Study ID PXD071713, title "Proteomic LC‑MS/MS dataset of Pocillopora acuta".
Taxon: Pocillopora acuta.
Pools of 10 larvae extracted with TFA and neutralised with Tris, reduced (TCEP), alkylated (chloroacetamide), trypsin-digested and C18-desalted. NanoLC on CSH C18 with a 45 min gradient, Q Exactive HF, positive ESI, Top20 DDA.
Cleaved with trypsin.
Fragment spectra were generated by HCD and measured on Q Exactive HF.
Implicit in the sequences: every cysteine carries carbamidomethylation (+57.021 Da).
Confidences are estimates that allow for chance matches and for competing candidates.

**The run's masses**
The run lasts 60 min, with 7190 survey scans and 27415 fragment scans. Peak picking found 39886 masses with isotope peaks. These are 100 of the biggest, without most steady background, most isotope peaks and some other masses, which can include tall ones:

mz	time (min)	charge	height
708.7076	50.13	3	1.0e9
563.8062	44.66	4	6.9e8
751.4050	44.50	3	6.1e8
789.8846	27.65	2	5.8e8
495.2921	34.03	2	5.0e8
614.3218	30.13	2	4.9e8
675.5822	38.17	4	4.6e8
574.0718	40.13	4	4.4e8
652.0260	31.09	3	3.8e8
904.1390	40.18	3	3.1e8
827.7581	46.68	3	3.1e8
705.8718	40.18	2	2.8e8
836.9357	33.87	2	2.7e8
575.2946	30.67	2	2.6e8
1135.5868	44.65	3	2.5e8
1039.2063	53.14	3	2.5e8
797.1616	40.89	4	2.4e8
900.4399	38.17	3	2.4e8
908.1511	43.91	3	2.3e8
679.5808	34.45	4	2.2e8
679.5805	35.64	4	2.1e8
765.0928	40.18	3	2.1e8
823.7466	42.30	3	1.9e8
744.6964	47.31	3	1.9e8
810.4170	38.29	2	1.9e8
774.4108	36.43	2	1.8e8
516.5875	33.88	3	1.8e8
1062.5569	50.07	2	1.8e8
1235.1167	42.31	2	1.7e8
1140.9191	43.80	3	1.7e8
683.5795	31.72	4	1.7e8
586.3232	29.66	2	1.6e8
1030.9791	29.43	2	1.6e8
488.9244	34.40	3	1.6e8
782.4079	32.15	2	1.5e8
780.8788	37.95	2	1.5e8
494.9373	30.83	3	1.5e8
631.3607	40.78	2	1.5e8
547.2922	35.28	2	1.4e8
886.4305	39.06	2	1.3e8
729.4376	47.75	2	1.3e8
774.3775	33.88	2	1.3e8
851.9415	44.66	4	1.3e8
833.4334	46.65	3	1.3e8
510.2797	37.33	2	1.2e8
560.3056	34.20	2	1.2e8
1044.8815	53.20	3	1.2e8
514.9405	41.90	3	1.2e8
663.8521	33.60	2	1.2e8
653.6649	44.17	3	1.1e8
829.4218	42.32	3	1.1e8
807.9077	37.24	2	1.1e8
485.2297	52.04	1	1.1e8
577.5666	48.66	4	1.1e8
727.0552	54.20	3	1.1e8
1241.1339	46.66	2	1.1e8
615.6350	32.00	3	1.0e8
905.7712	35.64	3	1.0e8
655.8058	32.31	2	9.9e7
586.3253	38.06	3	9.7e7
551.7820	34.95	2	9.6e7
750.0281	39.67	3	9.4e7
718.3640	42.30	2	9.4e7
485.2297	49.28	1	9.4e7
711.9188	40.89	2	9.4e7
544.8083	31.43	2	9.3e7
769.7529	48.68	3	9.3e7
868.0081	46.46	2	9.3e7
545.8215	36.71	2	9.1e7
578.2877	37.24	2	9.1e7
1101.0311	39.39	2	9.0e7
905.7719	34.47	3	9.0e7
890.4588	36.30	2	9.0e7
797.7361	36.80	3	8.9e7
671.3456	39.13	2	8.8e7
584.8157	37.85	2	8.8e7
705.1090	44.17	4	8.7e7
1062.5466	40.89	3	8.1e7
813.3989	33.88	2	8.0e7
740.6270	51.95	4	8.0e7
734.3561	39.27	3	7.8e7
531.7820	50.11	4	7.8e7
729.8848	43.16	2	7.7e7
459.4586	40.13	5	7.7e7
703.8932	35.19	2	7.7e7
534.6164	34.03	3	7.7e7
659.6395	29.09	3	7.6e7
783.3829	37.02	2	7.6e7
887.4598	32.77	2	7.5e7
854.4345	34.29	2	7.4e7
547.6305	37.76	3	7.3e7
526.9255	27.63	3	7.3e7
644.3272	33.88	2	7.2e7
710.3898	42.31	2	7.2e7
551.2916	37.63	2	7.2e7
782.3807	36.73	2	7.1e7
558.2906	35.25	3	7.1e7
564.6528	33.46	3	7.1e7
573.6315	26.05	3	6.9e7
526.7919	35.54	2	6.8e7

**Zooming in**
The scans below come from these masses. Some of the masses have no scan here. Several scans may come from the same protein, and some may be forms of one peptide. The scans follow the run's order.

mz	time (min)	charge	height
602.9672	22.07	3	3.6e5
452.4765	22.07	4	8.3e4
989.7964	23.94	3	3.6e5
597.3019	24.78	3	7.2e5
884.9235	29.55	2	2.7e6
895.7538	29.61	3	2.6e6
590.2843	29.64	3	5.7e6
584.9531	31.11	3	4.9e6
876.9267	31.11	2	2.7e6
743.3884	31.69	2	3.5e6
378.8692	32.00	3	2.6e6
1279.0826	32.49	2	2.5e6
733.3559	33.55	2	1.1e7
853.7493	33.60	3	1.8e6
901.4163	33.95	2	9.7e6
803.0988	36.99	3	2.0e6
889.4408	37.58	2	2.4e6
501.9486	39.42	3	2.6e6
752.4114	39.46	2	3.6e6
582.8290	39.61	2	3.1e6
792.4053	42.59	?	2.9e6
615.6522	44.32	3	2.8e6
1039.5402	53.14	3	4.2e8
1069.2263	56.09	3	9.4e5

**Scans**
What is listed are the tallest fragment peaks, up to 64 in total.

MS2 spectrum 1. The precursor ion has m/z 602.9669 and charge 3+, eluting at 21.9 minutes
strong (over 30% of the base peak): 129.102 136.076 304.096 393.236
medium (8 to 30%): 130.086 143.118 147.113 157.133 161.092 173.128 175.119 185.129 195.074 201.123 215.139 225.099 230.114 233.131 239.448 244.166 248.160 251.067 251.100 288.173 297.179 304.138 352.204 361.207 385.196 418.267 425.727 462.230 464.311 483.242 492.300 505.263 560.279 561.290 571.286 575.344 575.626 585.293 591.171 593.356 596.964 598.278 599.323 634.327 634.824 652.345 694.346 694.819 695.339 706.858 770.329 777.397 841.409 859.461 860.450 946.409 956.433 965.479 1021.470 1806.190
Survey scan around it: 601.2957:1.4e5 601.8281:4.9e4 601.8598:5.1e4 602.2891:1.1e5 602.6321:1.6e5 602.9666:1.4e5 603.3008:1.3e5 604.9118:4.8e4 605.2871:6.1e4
Fragment assignments: 147.113: y1 +K; 248.160: y2 +T; 418.267: y4 +AV; 694.346: y6 +EM[Oxidation]; 841.409: y7 +F; 956.433: y8 +D; 393.236: b3 +RVH; 492.300: b4 +V; 593.356: b5 +T; 297.179: b5(2+); 361.207: b6(2+) +Q; 425.727: b7(2+) +E; 965.479: b8 +D; 483.242: b8(2+); 694.819: b11(2+) +FEM[Oxidation]; 129.102: y1-H2O; 130.086: y1-NH3; 201.123: y4-NH3(2+); 598.278: y10-H2O(2+); 575.344: b5-H2O; 288.173: b5-H2O(2+); 352.204: b6-H2O(2+); 464.311: a4; 596.964: p-NH3(3+)
Shortlist:
  RVHVTQEDFEM[Oxidation]AVTK picked at isotope +1 [confident]

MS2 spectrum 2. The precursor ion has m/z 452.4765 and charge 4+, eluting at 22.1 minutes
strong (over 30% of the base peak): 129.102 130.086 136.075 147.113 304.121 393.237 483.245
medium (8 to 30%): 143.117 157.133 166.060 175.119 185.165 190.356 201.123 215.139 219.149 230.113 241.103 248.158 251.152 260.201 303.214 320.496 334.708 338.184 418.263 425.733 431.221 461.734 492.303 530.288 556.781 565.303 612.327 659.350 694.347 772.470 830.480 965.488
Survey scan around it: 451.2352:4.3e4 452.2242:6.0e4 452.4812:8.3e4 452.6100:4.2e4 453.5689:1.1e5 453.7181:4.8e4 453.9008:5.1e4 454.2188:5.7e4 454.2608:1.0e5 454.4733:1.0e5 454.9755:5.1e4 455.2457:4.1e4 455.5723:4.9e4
Fragment assignments: 147.113: y1 +K; 248.158: y2 +T; 418.263: y4 +AV; 565.303: y5 +M[Oxidation]; 694.347: y6 +E; 393.237: b3 +RVH; 492.303: b4 +V; 425.733: b7(2+) +TQE; 965.488: b8 +D; 483.245: b8(2+); 556.781: b9(2+) +F; 129.102: y1-H2O; 130.086: y1-NH3; 201.123: y4-NH3(2+); 338.184: internal-HVT
Shortlist:
  RVHVTQEDFEM[Oxidation]AVTK picked at isotope +1 [confident]

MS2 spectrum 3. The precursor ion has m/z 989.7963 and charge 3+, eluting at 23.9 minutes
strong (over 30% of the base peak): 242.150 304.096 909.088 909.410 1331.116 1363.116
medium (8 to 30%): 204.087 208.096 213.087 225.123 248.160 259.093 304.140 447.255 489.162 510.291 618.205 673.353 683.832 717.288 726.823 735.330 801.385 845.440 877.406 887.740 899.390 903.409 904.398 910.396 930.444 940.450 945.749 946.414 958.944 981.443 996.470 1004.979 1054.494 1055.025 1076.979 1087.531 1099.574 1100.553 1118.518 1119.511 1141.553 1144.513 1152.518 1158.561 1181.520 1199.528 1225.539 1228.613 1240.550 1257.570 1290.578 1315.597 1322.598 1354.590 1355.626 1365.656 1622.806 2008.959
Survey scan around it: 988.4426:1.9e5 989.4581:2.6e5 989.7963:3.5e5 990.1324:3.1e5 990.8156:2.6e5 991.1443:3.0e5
Fragment assignments: 248.160: y2 +TK; 510.291: y4 +YV; 673.353: y5 +Y; 1099.574: y9; 1228.613: y10 +E; 1365.656: y11 +H; 940.450: y15(2+); 2008.959: y16 +E; 1004.979: y16(2+); 1363.116: y22(2+); 242.150: b2 +IQ; 996.470: y16-NH3(2+); 1331.116: y22-CH4SO(2+); 1354.590: y22-NH3(2+); 225.123: b2-NH3; 489.162: internal-PDEM[Oxidation]; 618.205: internal-PDEM[Oxidation]E
Shortlist:
  IQPDEM[Oxidation]EVEEEKQHEGIQQYYVTK picked at isotope +1 [probable]

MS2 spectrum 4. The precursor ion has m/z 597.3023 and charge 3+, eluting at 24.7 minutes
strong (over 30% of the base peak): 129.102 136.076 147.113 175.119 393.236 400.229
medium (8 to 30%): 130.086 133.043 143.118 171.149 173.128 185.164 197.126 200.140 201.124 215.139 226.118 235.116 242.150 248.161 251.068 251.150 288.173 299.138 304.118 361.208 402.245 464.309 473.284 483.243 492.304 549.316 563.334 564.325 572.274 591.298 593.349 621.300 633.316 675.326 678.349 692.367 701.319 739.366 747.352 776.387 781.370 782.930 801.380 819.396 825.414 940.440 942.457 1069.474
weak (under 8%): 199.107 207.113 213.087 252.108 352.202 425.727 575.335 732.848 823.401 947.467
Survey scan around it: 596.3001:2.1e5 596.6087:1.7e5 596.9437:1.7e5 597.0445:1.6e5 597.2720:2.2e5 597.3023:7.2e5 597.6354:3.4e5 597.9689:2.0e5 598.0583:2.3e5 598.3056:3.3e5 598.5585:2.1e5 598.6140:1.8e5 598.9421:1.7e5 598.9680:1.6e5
Fragment assignments: 147.113: y1 +K; 248.161: y2 +T; 549.316: y5 +MAV; 678.349: y6 +E; 825.414: y7 +F; 940.440: y8 +D; 1069.474: y9 +E; 393.236: b3 +RVH; 492.304: b4 +V; 593.349: b5 +T; 361.208: b6(2+) +Q; 425.727: b7(2+) +E; 483.243: b8(2+) +D; 621.300: b10(2+) +FE; 129.102: y1-H2O; 130.086: y1-NH3; 201.124: y4-NH3(2+); 575.335: b5-H2O; 288.173: b5-H2O(2+); 352.202: b6-H2O(2+); 947.467: b8-H2O; 464.309: a4; 591.298: p-H2O(3+)
Shortlist:
  RVHVTQEDFEMAVTK [confident]

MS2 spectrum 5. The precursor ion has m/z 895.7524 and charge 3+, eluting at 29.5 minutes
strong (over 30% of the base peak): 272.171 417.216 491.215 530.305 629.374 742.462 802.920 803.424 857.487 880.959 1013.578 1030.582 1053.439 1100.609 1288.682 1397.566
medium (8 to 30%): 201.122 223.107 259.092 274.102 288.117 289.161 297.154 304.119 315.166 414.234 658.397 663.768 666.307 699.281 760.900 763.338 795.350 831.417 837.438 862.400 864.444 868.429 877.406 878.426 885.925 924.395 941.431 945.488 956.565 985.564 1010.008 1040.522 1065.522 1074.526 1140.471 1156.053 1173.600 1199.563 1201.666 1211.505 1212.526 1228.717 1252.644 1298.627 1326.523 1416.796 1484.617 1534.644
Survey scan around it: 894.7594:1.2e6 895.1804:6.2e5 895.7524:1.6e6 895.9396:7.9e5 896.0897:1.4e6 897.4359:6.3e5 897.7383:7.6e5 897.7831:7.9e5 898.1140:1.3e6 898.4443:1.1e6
Fragment assignments: 289.161: y2 +NR; 417.216: y3 +Q; 530.305: y4 +L; 629.374: y5 +V; 742.462: y6 +I; 857.487: y7 +D; 956.565: y8 +V; 1013.578: y9 +G; 1100.609: y10 +S; 1201.666: y11 +T; 1288.682: y12 +S; 666.307: b6; 795.350: b7 +E; 924.395: b8 +E; 1053.439: b9 +E; 1140.471: b10 +S; 1211.505: b11 +A; 1326.523: b12 +D; 663.768: b12(2+); 1397.566: b13 +A; 699.281: b13(2+); 1484.617: b14 +S; 259.092: internal-EE; 274.102: internal-SAD; 288.117: internal-SAE
Shortlist:
  KSAESYEEESADASTSGVDIVLQNR [confident]

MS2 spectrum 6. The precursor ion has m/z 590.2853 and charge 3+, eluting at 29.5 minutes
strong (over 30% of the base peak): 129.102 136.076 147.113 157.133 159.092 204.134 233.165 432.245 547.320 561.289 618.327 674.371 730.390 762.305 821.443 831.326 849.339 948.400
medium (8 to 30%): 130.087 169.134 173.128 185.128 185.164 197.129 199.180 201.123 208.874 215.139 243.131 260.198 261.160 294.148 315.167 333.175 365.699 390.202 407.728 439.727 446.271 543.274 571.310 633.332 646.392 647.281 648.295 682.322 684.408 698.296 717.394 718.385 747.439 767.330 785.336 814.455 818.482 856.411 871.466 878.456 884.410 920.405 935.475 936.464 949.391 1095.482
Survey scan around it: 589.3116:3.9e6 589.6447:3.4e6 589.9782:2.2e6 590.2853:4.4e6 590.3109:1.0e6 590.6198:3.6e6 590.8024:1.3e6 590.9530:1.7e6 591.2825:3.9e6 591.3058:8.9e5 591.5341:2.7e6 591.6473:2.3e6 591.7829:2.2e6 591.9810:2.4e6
Fragment assignments: 147.113: y1 +K; 204.134: y2 +G; 333.175: y3 +E; 432.245: y4 +V; 561.289: y5 +E; 674.371: y6 +I; 821.443: y7 +F; 647.281: b5; 762.305: b6 +D; 849.339: b7 +S; 948.400: b8 +V; 1095.482: b9 +F; 129.102: y1-H2O; 130.087: y1-NH3; 315.167: y3-H2O; 543.274: y5-H2O; 831.326: b7-H2O; 884.410: b8-CH4SO; 390.202: internal-FIE
Shortlist:
  M[Oxidation]REVDDSVFIEVEGK [confident]

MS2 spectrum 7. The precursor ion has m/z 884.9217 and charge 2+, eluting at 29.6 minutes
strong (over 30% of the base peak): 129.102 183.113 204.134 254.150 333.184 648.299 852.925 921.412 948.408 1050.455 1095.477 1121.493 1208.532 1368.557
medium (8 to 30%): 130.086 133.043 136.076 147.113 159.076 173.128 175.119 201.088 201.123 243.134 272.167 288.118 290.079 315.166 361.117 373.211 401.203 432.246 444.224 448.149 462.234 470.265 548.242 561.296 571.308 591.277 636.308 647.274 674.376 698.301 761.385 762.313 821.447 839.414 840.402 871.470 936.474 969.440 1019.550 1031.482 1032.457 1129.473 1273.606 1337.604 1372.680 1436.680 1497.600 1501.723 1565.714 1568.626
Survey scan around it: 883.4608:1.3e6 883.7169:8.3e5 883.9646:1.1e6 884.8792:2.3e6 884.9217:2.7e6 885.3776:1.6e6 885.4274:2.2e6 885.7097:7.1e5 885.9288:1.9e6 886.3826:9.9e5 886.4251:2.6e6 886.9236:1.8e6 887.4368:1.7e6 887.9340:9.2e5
The same neutral mass as scan 6, at another charge and at about the same time. Recurring here: scan 6's b6, b8, b9, y1, y2, y4, y6 and y7.
Fragment assignments: 147.113: y1 +K; 204.134: y2 +G; 432.246: y4 +VE; 674.376: y6 +IE; 821.447: y7 +F; 647.274: b5; 762.313: b6 +D; 948.408: b8 +SV; 1095.477: b9 +F; 548.242: b9(2+); 1337.604: b11 +IE; 1436.680: b12 +V; 1565.714: b13 +E; 129.102: y1-H2O; 130.086: y1-NH3; 315.166: y3-H2O; 1031.482: b9-CH4SO; 1273.606: b11-CH4SO; 1372.680: b12-CH4SO; 1501.723: b13-CH4SO; 852.925: p-CH4SO(2+)
Shortlist:
  M[Oxidation]REVDDSVFIEVEGK [confident]
Probably co-isolated: ISAECSAECLGEEWK [z=2] - 201.123: b2; 401.203: b4; 462.234: y3; 591.277: y4; 648.299: y5; 761.385: y6; 921.412: y7; 1050.455: y8; 1121.493: y9; 1208.532: y10; 1368.557: y11; 1497.600: y12; 1568.626: y13

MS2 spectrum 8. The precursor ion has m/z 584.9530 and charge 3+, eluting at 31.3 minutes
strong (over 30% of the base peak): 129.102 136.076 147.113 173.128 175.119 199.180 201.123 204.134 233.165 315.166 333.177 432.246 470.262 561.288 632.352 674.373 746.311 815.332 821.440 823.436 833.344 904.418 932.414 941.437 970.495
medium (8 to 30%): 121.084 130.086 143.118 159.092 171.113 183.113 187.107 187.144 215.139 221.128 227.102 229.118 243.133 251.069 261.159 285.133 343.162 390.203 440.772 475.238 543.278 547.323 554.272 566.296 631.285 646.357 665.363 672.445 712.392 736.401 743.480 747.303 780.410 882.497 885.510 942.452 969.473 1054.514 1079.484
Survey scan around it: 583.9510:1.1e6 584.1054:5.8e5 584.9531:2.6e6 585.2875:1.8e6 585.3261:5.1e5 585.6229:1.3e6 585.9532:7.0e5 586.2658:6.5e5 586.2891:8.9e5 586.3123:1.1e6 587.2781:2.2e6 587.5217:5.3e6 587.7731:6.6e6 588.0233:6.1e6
Relative to scan 7, this peptide measures about 15.99 Da lighter. Recurring here: that scan's y1, y2, y4, y6 and y7. Shifted by that mass: that scan's b5 to 631.285, b6 to 746.311, b8 to 932.414, b9 to 1079.484.
Fragment assignments: 147.113: y1 +K; 204.134: y2 +G; 333.177: y3 +E; 432.246: y4 +V; 561.288: y5 +E; 674.373: y6 +I; 821.440: y7 +F; 631.285: b5; 746.311: b6 +D; 833.344: b7 +S; 932.414: b8 +V; 1079.484: b9 +F; 129.102: y1-H2O; 130.086: y1-NH3; 187.107: y2-NH3; 315.166: y3-H2O; 543.278: y5-H2O; 815.332: b7-H2O; 904.418: a8; 201.123: internal-EV-CO; 215.139: internal-IE-CO; 229.118: internal-EV; 233.165: internal-FI-CO; 243.133: internal-IE; 261.159: internal-FI; 390.203: internal-FIE
Shortlist:
  MREVDDSVFIEVEGK [confident]

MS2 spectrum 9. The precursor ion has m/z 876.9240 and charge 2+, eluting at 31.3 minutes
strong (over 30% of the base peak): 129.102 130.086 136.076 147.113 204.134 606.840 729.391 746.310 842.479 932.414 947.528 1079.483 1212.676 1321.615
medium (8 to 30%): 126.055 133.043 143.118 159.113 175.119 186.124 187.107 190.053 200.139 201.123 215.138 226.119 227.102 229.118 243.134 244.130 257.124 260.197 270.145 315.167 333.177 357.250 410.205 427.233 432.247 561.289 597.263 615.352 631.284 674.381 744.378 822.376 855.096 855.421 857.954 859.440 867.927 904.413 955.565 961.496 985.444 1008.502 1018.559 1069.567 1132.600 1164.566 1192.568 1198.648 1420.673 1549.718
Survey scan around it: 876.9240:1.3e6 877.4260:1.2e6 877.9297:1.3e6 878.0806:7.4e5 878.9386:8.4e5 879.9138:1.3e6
The same neutral mass as scan 8, in a different charge state and at about the same time. The peaks in common include scan 8's b6, b8, b9, y1, y2, y3, y4 and y5.
Fragment assignments: 147.113: y1 +K; 204.134: y2 +G; 333.177: y3 +E; 432.247: y4 +V; 561.289: y5 +E; 631.284: b5; 746.310: b6 +D; 932.414: b8 +SV; 1079.483: b9 +F; 1192.568: b10 +I; 1321.615: b11 +E; 1420.673: b12 +V; 1549.718: b13 +E; 129.102: y1-H2O; 130.086: y1-NH3; 186.124: y2-H2O; 187.107: y2-NH3; 315.167: y3-H2O; 904.413: a8; 1164.566: a10; 867.927: p-H2O(2+)
Shortlist:
  MREVDDSVFIEVEGK [confident]

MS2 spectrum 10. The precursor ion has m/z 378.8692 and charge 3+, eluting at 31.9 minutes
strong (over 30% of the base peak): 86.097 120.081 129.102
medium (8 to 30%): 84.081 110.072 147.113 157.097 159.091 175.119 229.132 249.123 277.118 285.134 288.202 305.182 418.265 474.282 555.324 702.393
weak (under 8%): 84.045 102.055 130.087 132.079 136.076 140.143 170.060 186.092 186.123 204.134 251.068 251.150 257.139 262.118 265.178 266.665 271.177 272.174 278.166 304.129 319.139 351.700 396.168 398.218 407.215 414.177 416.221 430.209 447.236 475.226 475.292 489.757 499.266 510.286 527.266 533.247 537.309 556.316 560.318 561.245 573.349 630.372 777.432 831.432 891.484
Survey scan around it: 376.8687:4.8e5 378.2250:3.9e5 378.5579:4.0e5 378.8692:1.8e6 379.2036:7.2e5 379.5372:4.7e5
Fragment assignments: 147.113: y1 +K; 204.134: y2 +G; 305.182: y3 +T; 418.265: y4 +L; 555.324: y5 +H; 278.166: y5(2+); 702.393: y6 +F; 351.700: y6(2+); 831.432: y7 +E; 416.221: y7(2+); 489.757: y8(2+) +F; 157.097: b2 +GV; 130.087: y1-NH3; 186.123: y2-H2O; 537.309: y5-H2O; 407.215: y7-H2O(2+); 129.102: a2; 249.123: internal-FE-CO; 251.150: internal-HL; 257.139: internal-FH-CO; 277.118: internal-FE; 285.134: internal-FH; 396.168: internal-EFH-H2O; 398.218: internal-FHL; 414.177: internal-EFH; 499.266: internal-FHLT; 561.245: internal-FEFH; 84.045: immonium E-H2O; 84.081: immonium K-NH3; 86.097: immonium L/I; 102.055: immonium E; 110.072: immonium H; 120.081: immonium F
Shortlist:
  GVFEFHLTGK [confident]
Probably co-isolated: IKNFGVWLR [z=3] - 175.119: y1; 288.202: y2; 474.282: y3; 560.318: b5; 573.349: y4; 630.372: y5; 891.484: y7

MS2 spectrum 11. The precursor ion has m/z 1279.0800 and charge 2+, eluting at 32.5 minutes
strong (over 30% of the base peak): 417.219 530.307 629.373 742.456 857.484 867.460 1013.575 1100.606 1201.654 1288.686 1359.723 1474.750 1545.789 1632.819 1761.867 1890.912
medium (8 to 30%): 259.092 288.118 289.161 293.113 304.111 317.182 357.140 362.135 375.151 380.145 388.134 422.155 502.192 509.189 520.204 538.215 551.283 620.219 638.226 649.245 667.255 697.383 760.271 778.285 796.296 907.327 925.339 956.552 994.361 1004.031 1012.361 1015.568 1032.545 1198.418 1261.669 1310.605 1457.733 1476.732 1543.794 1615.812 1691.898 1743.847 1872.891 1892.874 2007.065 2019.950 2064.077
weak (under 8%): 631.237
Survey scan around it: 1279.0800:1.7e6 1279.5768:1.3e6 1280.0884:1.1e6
Compared with scan 5, this peptide measures about 128.09 Da lighter. The peaks in common include that scan's y5, y6, y7, y8, y9, y10, y11 and y12. Shifted by that mass: that scan's b6 to 538.215 (b5 here), b7 to 667.255 (b6 here), b8 to 796.296 (b7 here), b9 to 925.339 (b8 here).
Fragment assignments: 289.161: y2 +NR; 417.219: y3 +Q; 530.307: y4 +L; 629.373: y5 +V; 742.456: y6 +I; 857.484: y7 +D; 956.552: y8 +V; 1013.575: y9 +G; 1100.606: y10 +S; 1201.654: y11 +T; 1288.686: y12 +S; 1359.723: y13 +A; 1474.750: y14 +D; 1545.789: y15 +A; 1632.819: y16 +S; 1761.867: y17 +E; 1890.912: y18 +E; 2019.950: y19 +E; 288.118: b3 +SAE; 375.151: b4 +S; 538.215: b5 +Y; 667.255: b6 +E; 796.296: b7 +E; 925.339: b8 +E; 1457.733: y14-NH3; 1743.847: y17-H2O; 1872.891: y18-H2O; 357.140: b4-H2O; 520.204: b5-H2O; 649.245: b6-H2O; 778.285: b7-H2O; 907.327: b8-H2O; 994.361: b9-H2O; 259.092: internal-EE; 293.113: internal-YE; 362.135: internal-ESY-H2O; 380.145: internal-ESY; 388.134: internal-EEE; 422.155: internal-YEE; 509.189: internal-ESYE
Shortlist:
  SAESYEEESADASTSGVDIVLQNR [confident]

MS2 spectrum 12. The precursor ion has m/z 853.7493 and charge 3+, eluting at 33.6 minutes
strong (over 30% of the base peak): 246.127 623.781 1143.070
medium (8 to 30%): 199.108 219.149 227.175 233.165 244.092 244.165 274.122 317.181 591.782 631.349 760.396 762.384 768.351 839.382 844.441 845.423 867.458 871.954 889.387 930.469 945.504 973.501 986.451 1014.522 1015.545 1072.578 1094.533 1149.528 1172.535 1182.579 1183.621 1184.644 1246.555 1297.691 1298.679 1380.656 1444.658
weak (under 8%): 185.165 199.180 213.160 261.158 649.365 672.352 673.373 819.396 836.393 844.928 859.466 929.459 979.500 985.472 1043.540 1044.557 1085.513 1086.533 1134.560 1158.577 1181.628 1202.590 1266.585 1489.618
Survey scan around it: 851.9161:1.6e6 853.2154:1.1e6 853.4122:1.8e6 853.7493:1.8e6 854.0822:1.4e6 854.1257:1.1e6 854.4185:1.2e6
Fragment assignments: 945.504: y9; 1044.557: y10 +V; 871.954: y16(2+); 929.459: y17(2+) +D; 1014.522: y19(2+) +AV; 1094.533: y20(2+) +C; 1143.070: y21(2+) +P; 274.122: b2 +CL; 1085.513: b9; 1134.560: y21-NH3(2+); 591.782: b10-H2O(2+); 246.127: a2
Shortlist:
  CLPCAVDIRDENAVNSAVQEAVK picked at isotope +1 [probable]

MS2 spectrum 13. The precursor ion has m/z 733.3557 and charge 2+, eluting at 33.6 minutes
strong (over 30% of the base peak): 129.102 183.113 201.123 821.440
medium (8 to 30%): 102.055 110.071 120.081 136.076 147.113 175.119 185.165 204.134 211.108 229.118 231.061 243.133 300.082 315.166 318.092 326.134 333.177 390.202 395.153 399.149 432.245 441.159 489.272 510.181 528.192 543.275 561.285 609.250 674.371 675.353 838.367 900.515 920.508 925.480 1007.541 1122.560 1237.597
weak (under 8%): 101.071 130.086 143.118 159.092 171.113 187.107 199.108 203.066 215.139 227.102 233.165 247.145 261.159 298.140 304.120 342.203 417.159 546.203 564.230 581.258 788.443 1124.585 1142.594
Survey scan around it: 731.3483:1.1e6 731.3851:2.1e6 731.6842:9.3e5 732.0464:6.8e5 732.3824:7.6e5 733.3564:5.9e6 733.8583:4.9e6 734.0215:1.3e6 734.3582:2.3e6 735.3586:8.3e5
Against scan 9, this peptide measures about 287.14 Da lighter. Recurring here: scan 9's y1, y2, y3, y4 and y5.
Fragment assignments: 147.113: y1 +K; 204.134: y2 +G; 333.177: y3 +E; 432.245: y4 +V; 561.285: y5 +E; 674.371: y6 +I; 821.440: y7 +F; 920.508: y8 +V; 1007.541: y9 +S; 1122.560: y10 +D; 1237.597: y11 +D; 229.118: b2 +EV; 546.203: b5 +DDS; 129.102: y1-H2O; 130.086: y1-NH3; 187.107: y2-NH3; 315.166: y3-H2O; 543.275: y5-H2O; 211.108: b2-H2O; 326.134: b3-H2O; 441.159: b4-H2O; 528.192: b5-H2O; 102.055: a1; 201.123: a2; 203.066: internal-DS; 215.139: internal-IE-CO; 231.061: internal-DD; 233.165: internal-FI-CO; 243.133: internal-IE; 247.145: internal-VF; 261.159: internal-FI; 300.082: internal-DDS-H2O; 318.092: internal-DDS; 342.203: internal-IEV; 390.202: internal-FIE; 417.159: internal-VDDS; 489.272: internal-VFIE; 120.081: immonium F
Shortlist:
  EVDDSVFIEVEGK [confident]

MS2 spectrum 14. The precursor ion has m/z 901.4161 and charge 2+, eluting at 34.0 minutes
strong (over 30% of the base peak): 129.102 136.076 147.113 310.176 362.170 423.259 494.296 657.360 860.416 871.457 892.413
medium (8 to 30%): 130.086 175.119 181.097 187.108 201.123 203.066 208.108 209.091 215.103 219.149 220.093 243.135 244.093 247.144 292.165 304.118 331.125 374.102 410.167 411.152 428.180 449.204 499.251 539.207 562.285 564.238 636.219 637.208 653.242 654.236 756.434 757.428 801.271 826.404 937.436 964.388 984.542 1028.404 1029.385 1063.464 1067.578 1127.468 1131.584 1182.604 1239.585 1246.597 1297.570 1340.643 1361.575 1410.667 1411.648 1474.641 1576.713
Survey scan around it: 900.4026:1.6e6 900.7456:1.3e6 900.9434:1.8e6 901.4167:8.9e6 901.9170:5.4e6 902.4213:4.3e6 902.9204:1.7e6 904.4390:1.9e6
Fragment assignments: 147.113: y1 +K; 310.176: y2 +Y; 423.259: y3 +L; 494.296: y4 +A; 657.360: y5 +Y; 756.434: y6 +V; 871.457: y7 +D; 984.542: y8 +L; 1131.584: y9 +M[Oxidation]; 1246.597: y10 +D; 1576.713: y13 +SDQ; 428.180: b4; 129.102: y1-H2O; 130.086: y1-NH3; 292.165: y2-H2O; 1067.578: y9-CH4SO; 1182.604: y10-CH4SO; 208.108: b2-H2O; 209.091: b2-NH3; 410.167: b4-H2O; 411.152: b4-NH3; 539.207: b5-NH3; 653.242: b6-H2O; 654.236: b6-NH3; 801.271: b7-NH3; 1028.404: b9-H2O; 1029.385: b9-NH3; 1127.468: b10-H2O; 1361.575: b12-H2O; 1474.641: b13-H2O; 892.413: p-H2O(2+); 187.108: internal-DV-CO; 203.066: internal-SD; 215.103: internal-DV; 244.093: internal-DQ; 331.125: internal-SDQ; 449.204: internal-DVYA; 136.076: immonium Y
Shortlist:
  QPSDQDM[Oxidation]LDVYALYK [likely]

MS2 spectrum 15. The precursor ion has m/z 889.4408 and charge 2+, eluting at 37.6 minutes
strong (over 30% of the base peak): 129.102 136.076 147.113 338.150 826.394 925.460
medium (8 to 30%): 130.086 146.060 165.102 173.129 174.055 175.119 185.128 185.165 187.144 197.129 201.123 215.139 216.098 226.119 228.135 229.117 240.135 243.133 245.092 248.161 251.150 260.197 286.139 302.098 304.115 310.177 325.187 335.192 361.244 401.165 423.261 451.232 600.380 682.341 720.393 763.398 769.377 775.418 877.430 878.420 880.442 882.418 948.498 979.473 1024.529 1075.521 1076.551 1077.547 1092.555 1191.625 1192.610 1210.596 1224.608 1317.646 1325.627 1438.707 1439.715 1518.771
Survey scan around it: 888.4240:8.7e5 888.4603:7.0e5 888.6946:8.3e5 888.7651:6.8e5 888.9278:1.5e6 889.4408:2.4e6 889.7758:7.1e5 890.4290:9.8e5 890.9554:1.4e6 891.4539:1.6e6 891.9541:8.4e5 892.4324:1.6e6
Fragment assignments: no ion series assigned
Shortlist: not identified

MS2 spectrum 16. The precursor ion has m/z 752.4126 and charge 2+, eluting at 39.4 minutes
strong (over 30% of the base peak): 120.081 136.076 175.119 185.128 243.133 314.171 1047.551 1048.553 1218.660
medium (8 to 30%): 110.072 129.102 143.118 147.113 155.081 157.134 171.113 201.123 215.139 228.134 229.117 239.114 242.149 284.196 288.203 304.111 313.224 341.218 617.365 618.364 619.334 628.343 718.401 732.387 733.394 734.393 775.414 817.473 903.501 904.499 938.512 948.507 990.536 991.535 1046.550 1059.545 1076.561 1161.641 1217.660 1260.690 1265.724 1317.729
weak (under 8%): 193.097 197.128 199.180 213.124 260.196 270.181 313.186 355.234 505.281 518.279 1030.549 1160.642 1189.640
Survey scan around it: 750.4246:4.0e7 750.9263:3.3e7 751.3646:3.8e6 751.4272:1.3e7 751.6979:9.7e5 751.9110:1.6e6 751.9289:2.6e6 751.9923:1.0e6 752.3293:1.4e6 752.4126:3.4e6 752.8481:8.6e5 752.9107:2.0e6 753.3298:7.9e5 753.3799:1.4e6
Fragment assignments: 147.113: y1 +K; 260.196: y2 +I; 518.279: y4 +EE; 619.334: y5 +T; 718.401: y6 +V; 817.473: y7 +V; 948.507: y8 +M; 1076.561: y9 +Q; 1189.640: y10 +L; 1260.690: y11 +A; 243.133: b2 +IE; 314.171: b3 +A; 129.102: y1-H2O; 1059.545: y9-NH3; 215.139: a2; 313.186: internal-ALQ
Shortlist:
  IEALQMVVTEEIK picked at isotope +1 [confident]

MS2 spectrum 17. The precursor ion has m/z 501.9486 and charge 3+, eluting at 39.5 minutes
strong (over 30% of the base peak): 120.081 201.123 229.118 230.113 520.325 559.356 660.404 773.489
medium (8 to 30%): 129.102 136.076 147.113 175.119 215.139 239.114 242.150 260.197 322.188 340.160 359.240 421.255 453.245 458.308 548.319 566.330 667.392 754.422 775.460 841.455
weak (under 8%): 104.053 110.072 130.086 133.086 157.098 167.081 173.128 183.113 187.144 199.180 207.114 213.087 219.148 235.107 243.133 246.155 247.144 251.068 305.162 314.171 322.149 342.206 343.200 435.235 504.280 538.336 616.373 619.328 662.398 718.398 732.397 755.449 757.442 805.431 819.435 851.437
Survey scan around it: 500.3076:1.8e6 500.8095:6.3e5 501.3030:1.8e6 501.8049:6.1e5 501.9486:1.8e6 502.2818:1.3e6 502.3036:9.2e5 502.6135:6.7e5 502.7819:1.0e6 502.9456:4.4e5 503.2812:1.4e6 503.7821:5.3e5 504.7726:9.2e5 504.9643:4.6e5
Fragment assignments: 147.113: y1 +K; 260.197: y2 +I; 619.328: y5 +TEE; 718.398: y6 +V; 243.133: b2 +IE; 314.171: b3 +A; 129.102: y1-H2O; 130.086: y1-NH3; 215.139: a2; 104.053: immonium M
Shortlist:
  IEALQMVVTEEIK picked at isotope +1 [possible]

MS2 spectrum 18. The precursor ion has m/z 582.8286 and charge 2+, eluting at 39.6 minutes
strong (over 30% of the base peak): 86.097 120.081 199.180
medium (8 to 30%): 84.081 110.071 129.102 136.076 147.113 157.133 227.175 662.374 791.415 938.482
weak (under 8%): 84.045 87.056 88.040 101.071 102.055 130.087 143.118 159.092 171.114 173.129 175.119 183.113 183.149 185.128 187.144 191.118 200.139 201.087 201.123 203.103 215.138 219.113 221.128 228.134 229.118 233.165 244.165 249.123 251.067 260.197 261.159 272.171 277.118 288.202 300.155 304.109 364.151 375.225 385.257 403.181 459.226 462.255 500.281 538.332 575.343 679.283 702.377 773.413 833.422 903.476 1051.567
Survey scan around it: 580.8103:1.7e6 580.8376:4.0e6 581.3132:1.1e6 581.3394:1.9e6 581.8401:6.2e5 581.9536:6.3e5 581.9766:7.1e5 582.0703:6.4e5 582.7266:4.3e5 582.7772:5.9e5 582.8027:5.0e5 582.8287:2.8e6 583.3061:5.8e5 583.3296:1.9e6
Fragment assignments: 147.113: y1 +K; 260.197: y2 +I; 375.225: y3 +D; 462.255: y4 +S; 575.343: y5 +L; 662.374: y6 +S; 791.415: y7 +E; 938.482: y8 +F; 1051.567: y9 +L; 227.175: b2 +LL; 129.102: y1-H2O; 130.087: y1-NH3; 199.180: a2; 173.129: internal-SL-CO; 183.113: internal-SL-H2O; 201.123: internal-SL; 229.118: internal-DI; 233.165: internal-LF-CO; 249.123: internal-FE-CO; 261.159: internal-LF; 277.118: internal-FE; 364.151: internal-FES; 403.181: internal-SLSD; 84.045: immonium E-H2O; 84.081: immonium K-NH3; 86.097: immonium L/I; 88.040: immonium D; 102.055: immonium E; 120.081: immonium F
Shortlist:
  LLFESLSDIK [confident]

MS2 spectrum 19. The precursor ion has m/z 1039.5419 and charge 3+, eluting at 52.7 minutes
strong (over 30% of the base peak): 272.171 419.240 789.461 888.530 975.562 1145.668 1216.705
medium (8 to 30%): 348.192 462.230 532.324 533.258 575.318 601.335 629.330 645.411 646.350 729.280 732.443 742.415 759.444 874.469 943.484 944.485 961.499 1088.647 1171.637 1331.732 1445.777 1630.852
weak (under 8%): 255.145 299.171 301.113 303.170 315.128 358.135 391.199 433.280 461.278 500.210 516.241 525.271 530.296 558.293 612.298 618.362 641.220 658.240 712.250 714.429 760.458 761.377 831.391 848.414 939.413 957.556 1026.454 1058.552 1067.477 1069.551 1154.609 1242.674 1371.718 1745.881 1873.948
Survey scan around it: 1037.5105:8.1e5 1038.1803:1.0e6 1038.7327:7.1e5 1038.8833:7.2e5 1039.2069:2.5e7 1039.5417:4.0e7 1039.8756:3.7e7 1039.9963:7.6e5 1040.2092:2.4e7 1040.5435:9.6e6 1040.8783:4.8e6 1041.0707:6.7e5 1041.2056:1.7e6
Fragment assignments: no ion series assigned
Shortlist: unassigned

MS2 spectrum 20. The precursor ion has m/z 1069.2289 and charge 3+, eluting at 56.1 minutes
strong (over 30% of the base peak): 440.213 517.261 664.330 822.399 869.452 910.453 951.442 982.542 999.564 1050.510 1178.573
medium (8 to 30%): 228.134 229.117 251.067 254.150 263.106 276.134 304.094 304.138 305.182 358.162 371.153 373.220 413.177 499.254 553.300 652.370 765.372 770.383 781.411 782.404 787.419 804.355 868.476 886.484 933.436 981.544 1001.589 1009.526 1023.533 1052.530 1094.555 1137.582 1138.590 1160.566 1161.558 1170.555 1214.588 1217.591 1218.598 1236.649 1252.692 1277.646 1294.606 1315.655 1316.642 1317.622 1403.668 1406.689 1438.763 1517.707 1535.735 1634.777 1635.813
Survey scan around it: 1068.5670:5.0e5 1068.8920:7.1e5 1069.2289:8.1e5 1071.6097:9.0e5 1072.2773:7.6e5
Fragment assignments: no ion series assigned
Shortlist: unidentified

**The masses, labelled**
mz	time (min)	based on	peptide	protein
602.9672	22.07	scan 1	RVHVTQEDFEM[Oxidation]AVTK picked at isotope +1	26S proteasome regulatory subunit 8 (A0AAU9WYV0)
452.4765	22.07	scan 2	RVHVTQEDFEM[Oxidation]AVTK picked at isotope +1	26S proteasome regulatory subunit 8 (A0AAU9WYV0)
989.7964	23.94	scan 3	IQPDEM[Oxidation]EVEEEKQHEGIQQYYVTK picked at isotope +1	26S proteasome regulatory subunit 8 (A0AAU9WYV0)
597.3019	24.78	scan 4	RVHVTQEDFEMAVTK	26S proteasome regulatory subunit 8 (A0AAU9WYV0)
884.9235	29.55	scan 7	M[Oxidation]REVDDSVFIEVEGK	Translationally-controlled tumor protein homolog (A0A3M6V4F1)
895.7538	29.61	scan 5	KSAESYEEESADASTSGVDIVLQNR	Translationally-controlled tumor protein homolog (A0A3M6V4F1)
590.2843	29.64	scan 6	M[Oxidation]REVDDSVFIEVEGK	Translationally-controlled tumor protein homolog (A0A3M6V4F1)
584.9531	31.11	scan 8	MREVDDSVFIEVEGK	Translationally-controlled tumor protein homolog (A0A3M6V4F1)
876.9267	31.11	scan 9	MREVDDSVFIEVEGK	Translationally-controlled tumor protein homolog (A0A3M6V4F1)
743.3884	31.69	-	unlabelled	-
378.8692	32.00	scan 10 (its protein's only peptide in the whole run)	GVFEFHLTGK	Hydroxysteroid dehydrogenase-like protein 2 (A0AAU9XUB0) (rests on one peptide)
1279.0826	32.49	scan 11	SAESYEEESADASTSGVDIVLQNR	Translationally-controlled tumor protein homolog (A0A3M6V4F1)
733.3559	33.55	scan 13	EVDDSVFIEVEGK	Translationally-controlled tumor protein homolog (A0A3M6V4F1)
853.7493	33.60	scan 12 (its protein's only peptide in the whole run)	CLPCAVDIRDENAVNSAVQEAVK picked at isotope +1	Hydroxysteroid dehydrogenase-like protein 2 (A0AAU9XUB0) (rests on one peptide)
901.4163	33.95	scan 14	QPSDQDM[Oxidation]LDVYALYK (uncertain)	-
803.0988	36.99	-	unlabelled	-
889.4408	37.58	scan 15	unlabelled	-
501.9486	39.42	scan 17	IEALQMVVTEEIK picked at isotope +1 (uncertain)	26S proteasome regulatory subunit 8 (A0AAU9WYV0), if the peptide is right
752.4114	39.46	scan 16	IEALQMVVTEEIK picked at isotope +1	26S proteasome regulatory subunit 8 (A0AAU9WYV0)
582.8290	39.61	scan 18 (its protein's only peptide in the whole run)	LLFESLSDIK	Choline/carnitine acyltransferase domain-containing protein (A0A3M6TD97) (rests on one peptide)
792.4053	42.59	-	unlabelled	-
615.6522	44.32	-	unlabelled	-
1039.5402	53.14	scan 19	unlabelled	-
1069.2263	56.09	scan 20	unlabelled	-

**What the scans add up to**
- Scans 1, 2, 3, 4 and 16: 3 peptides of 26S proteasome regulatory subunit 8 (PMEA_00014126, A0AAU9WYV0, Pocillopora meandrina). These scans cover residues 29-65 and 400-414 of its 431 residues. Scan 17 may belong here too.
- Scans 5, 6, 7, 8, 9, 11 and 13: 4 peptides of Translationally-controlled tumor protein homolog (pdam_00014299, A0A3M6V4F1, Pocillopora damicornis). These scans cover residues 20-34 and 51-75 of its 496 residues.
- Scans 10 and 12: 2 peptides of Hydroxysteroid dehydrogenase-like protein 2 (PMEA_00029647, A0AAU9XUB0, Pocillopora meandrina). These scans cover residues 63-85 and 704-713 of its 847 residues.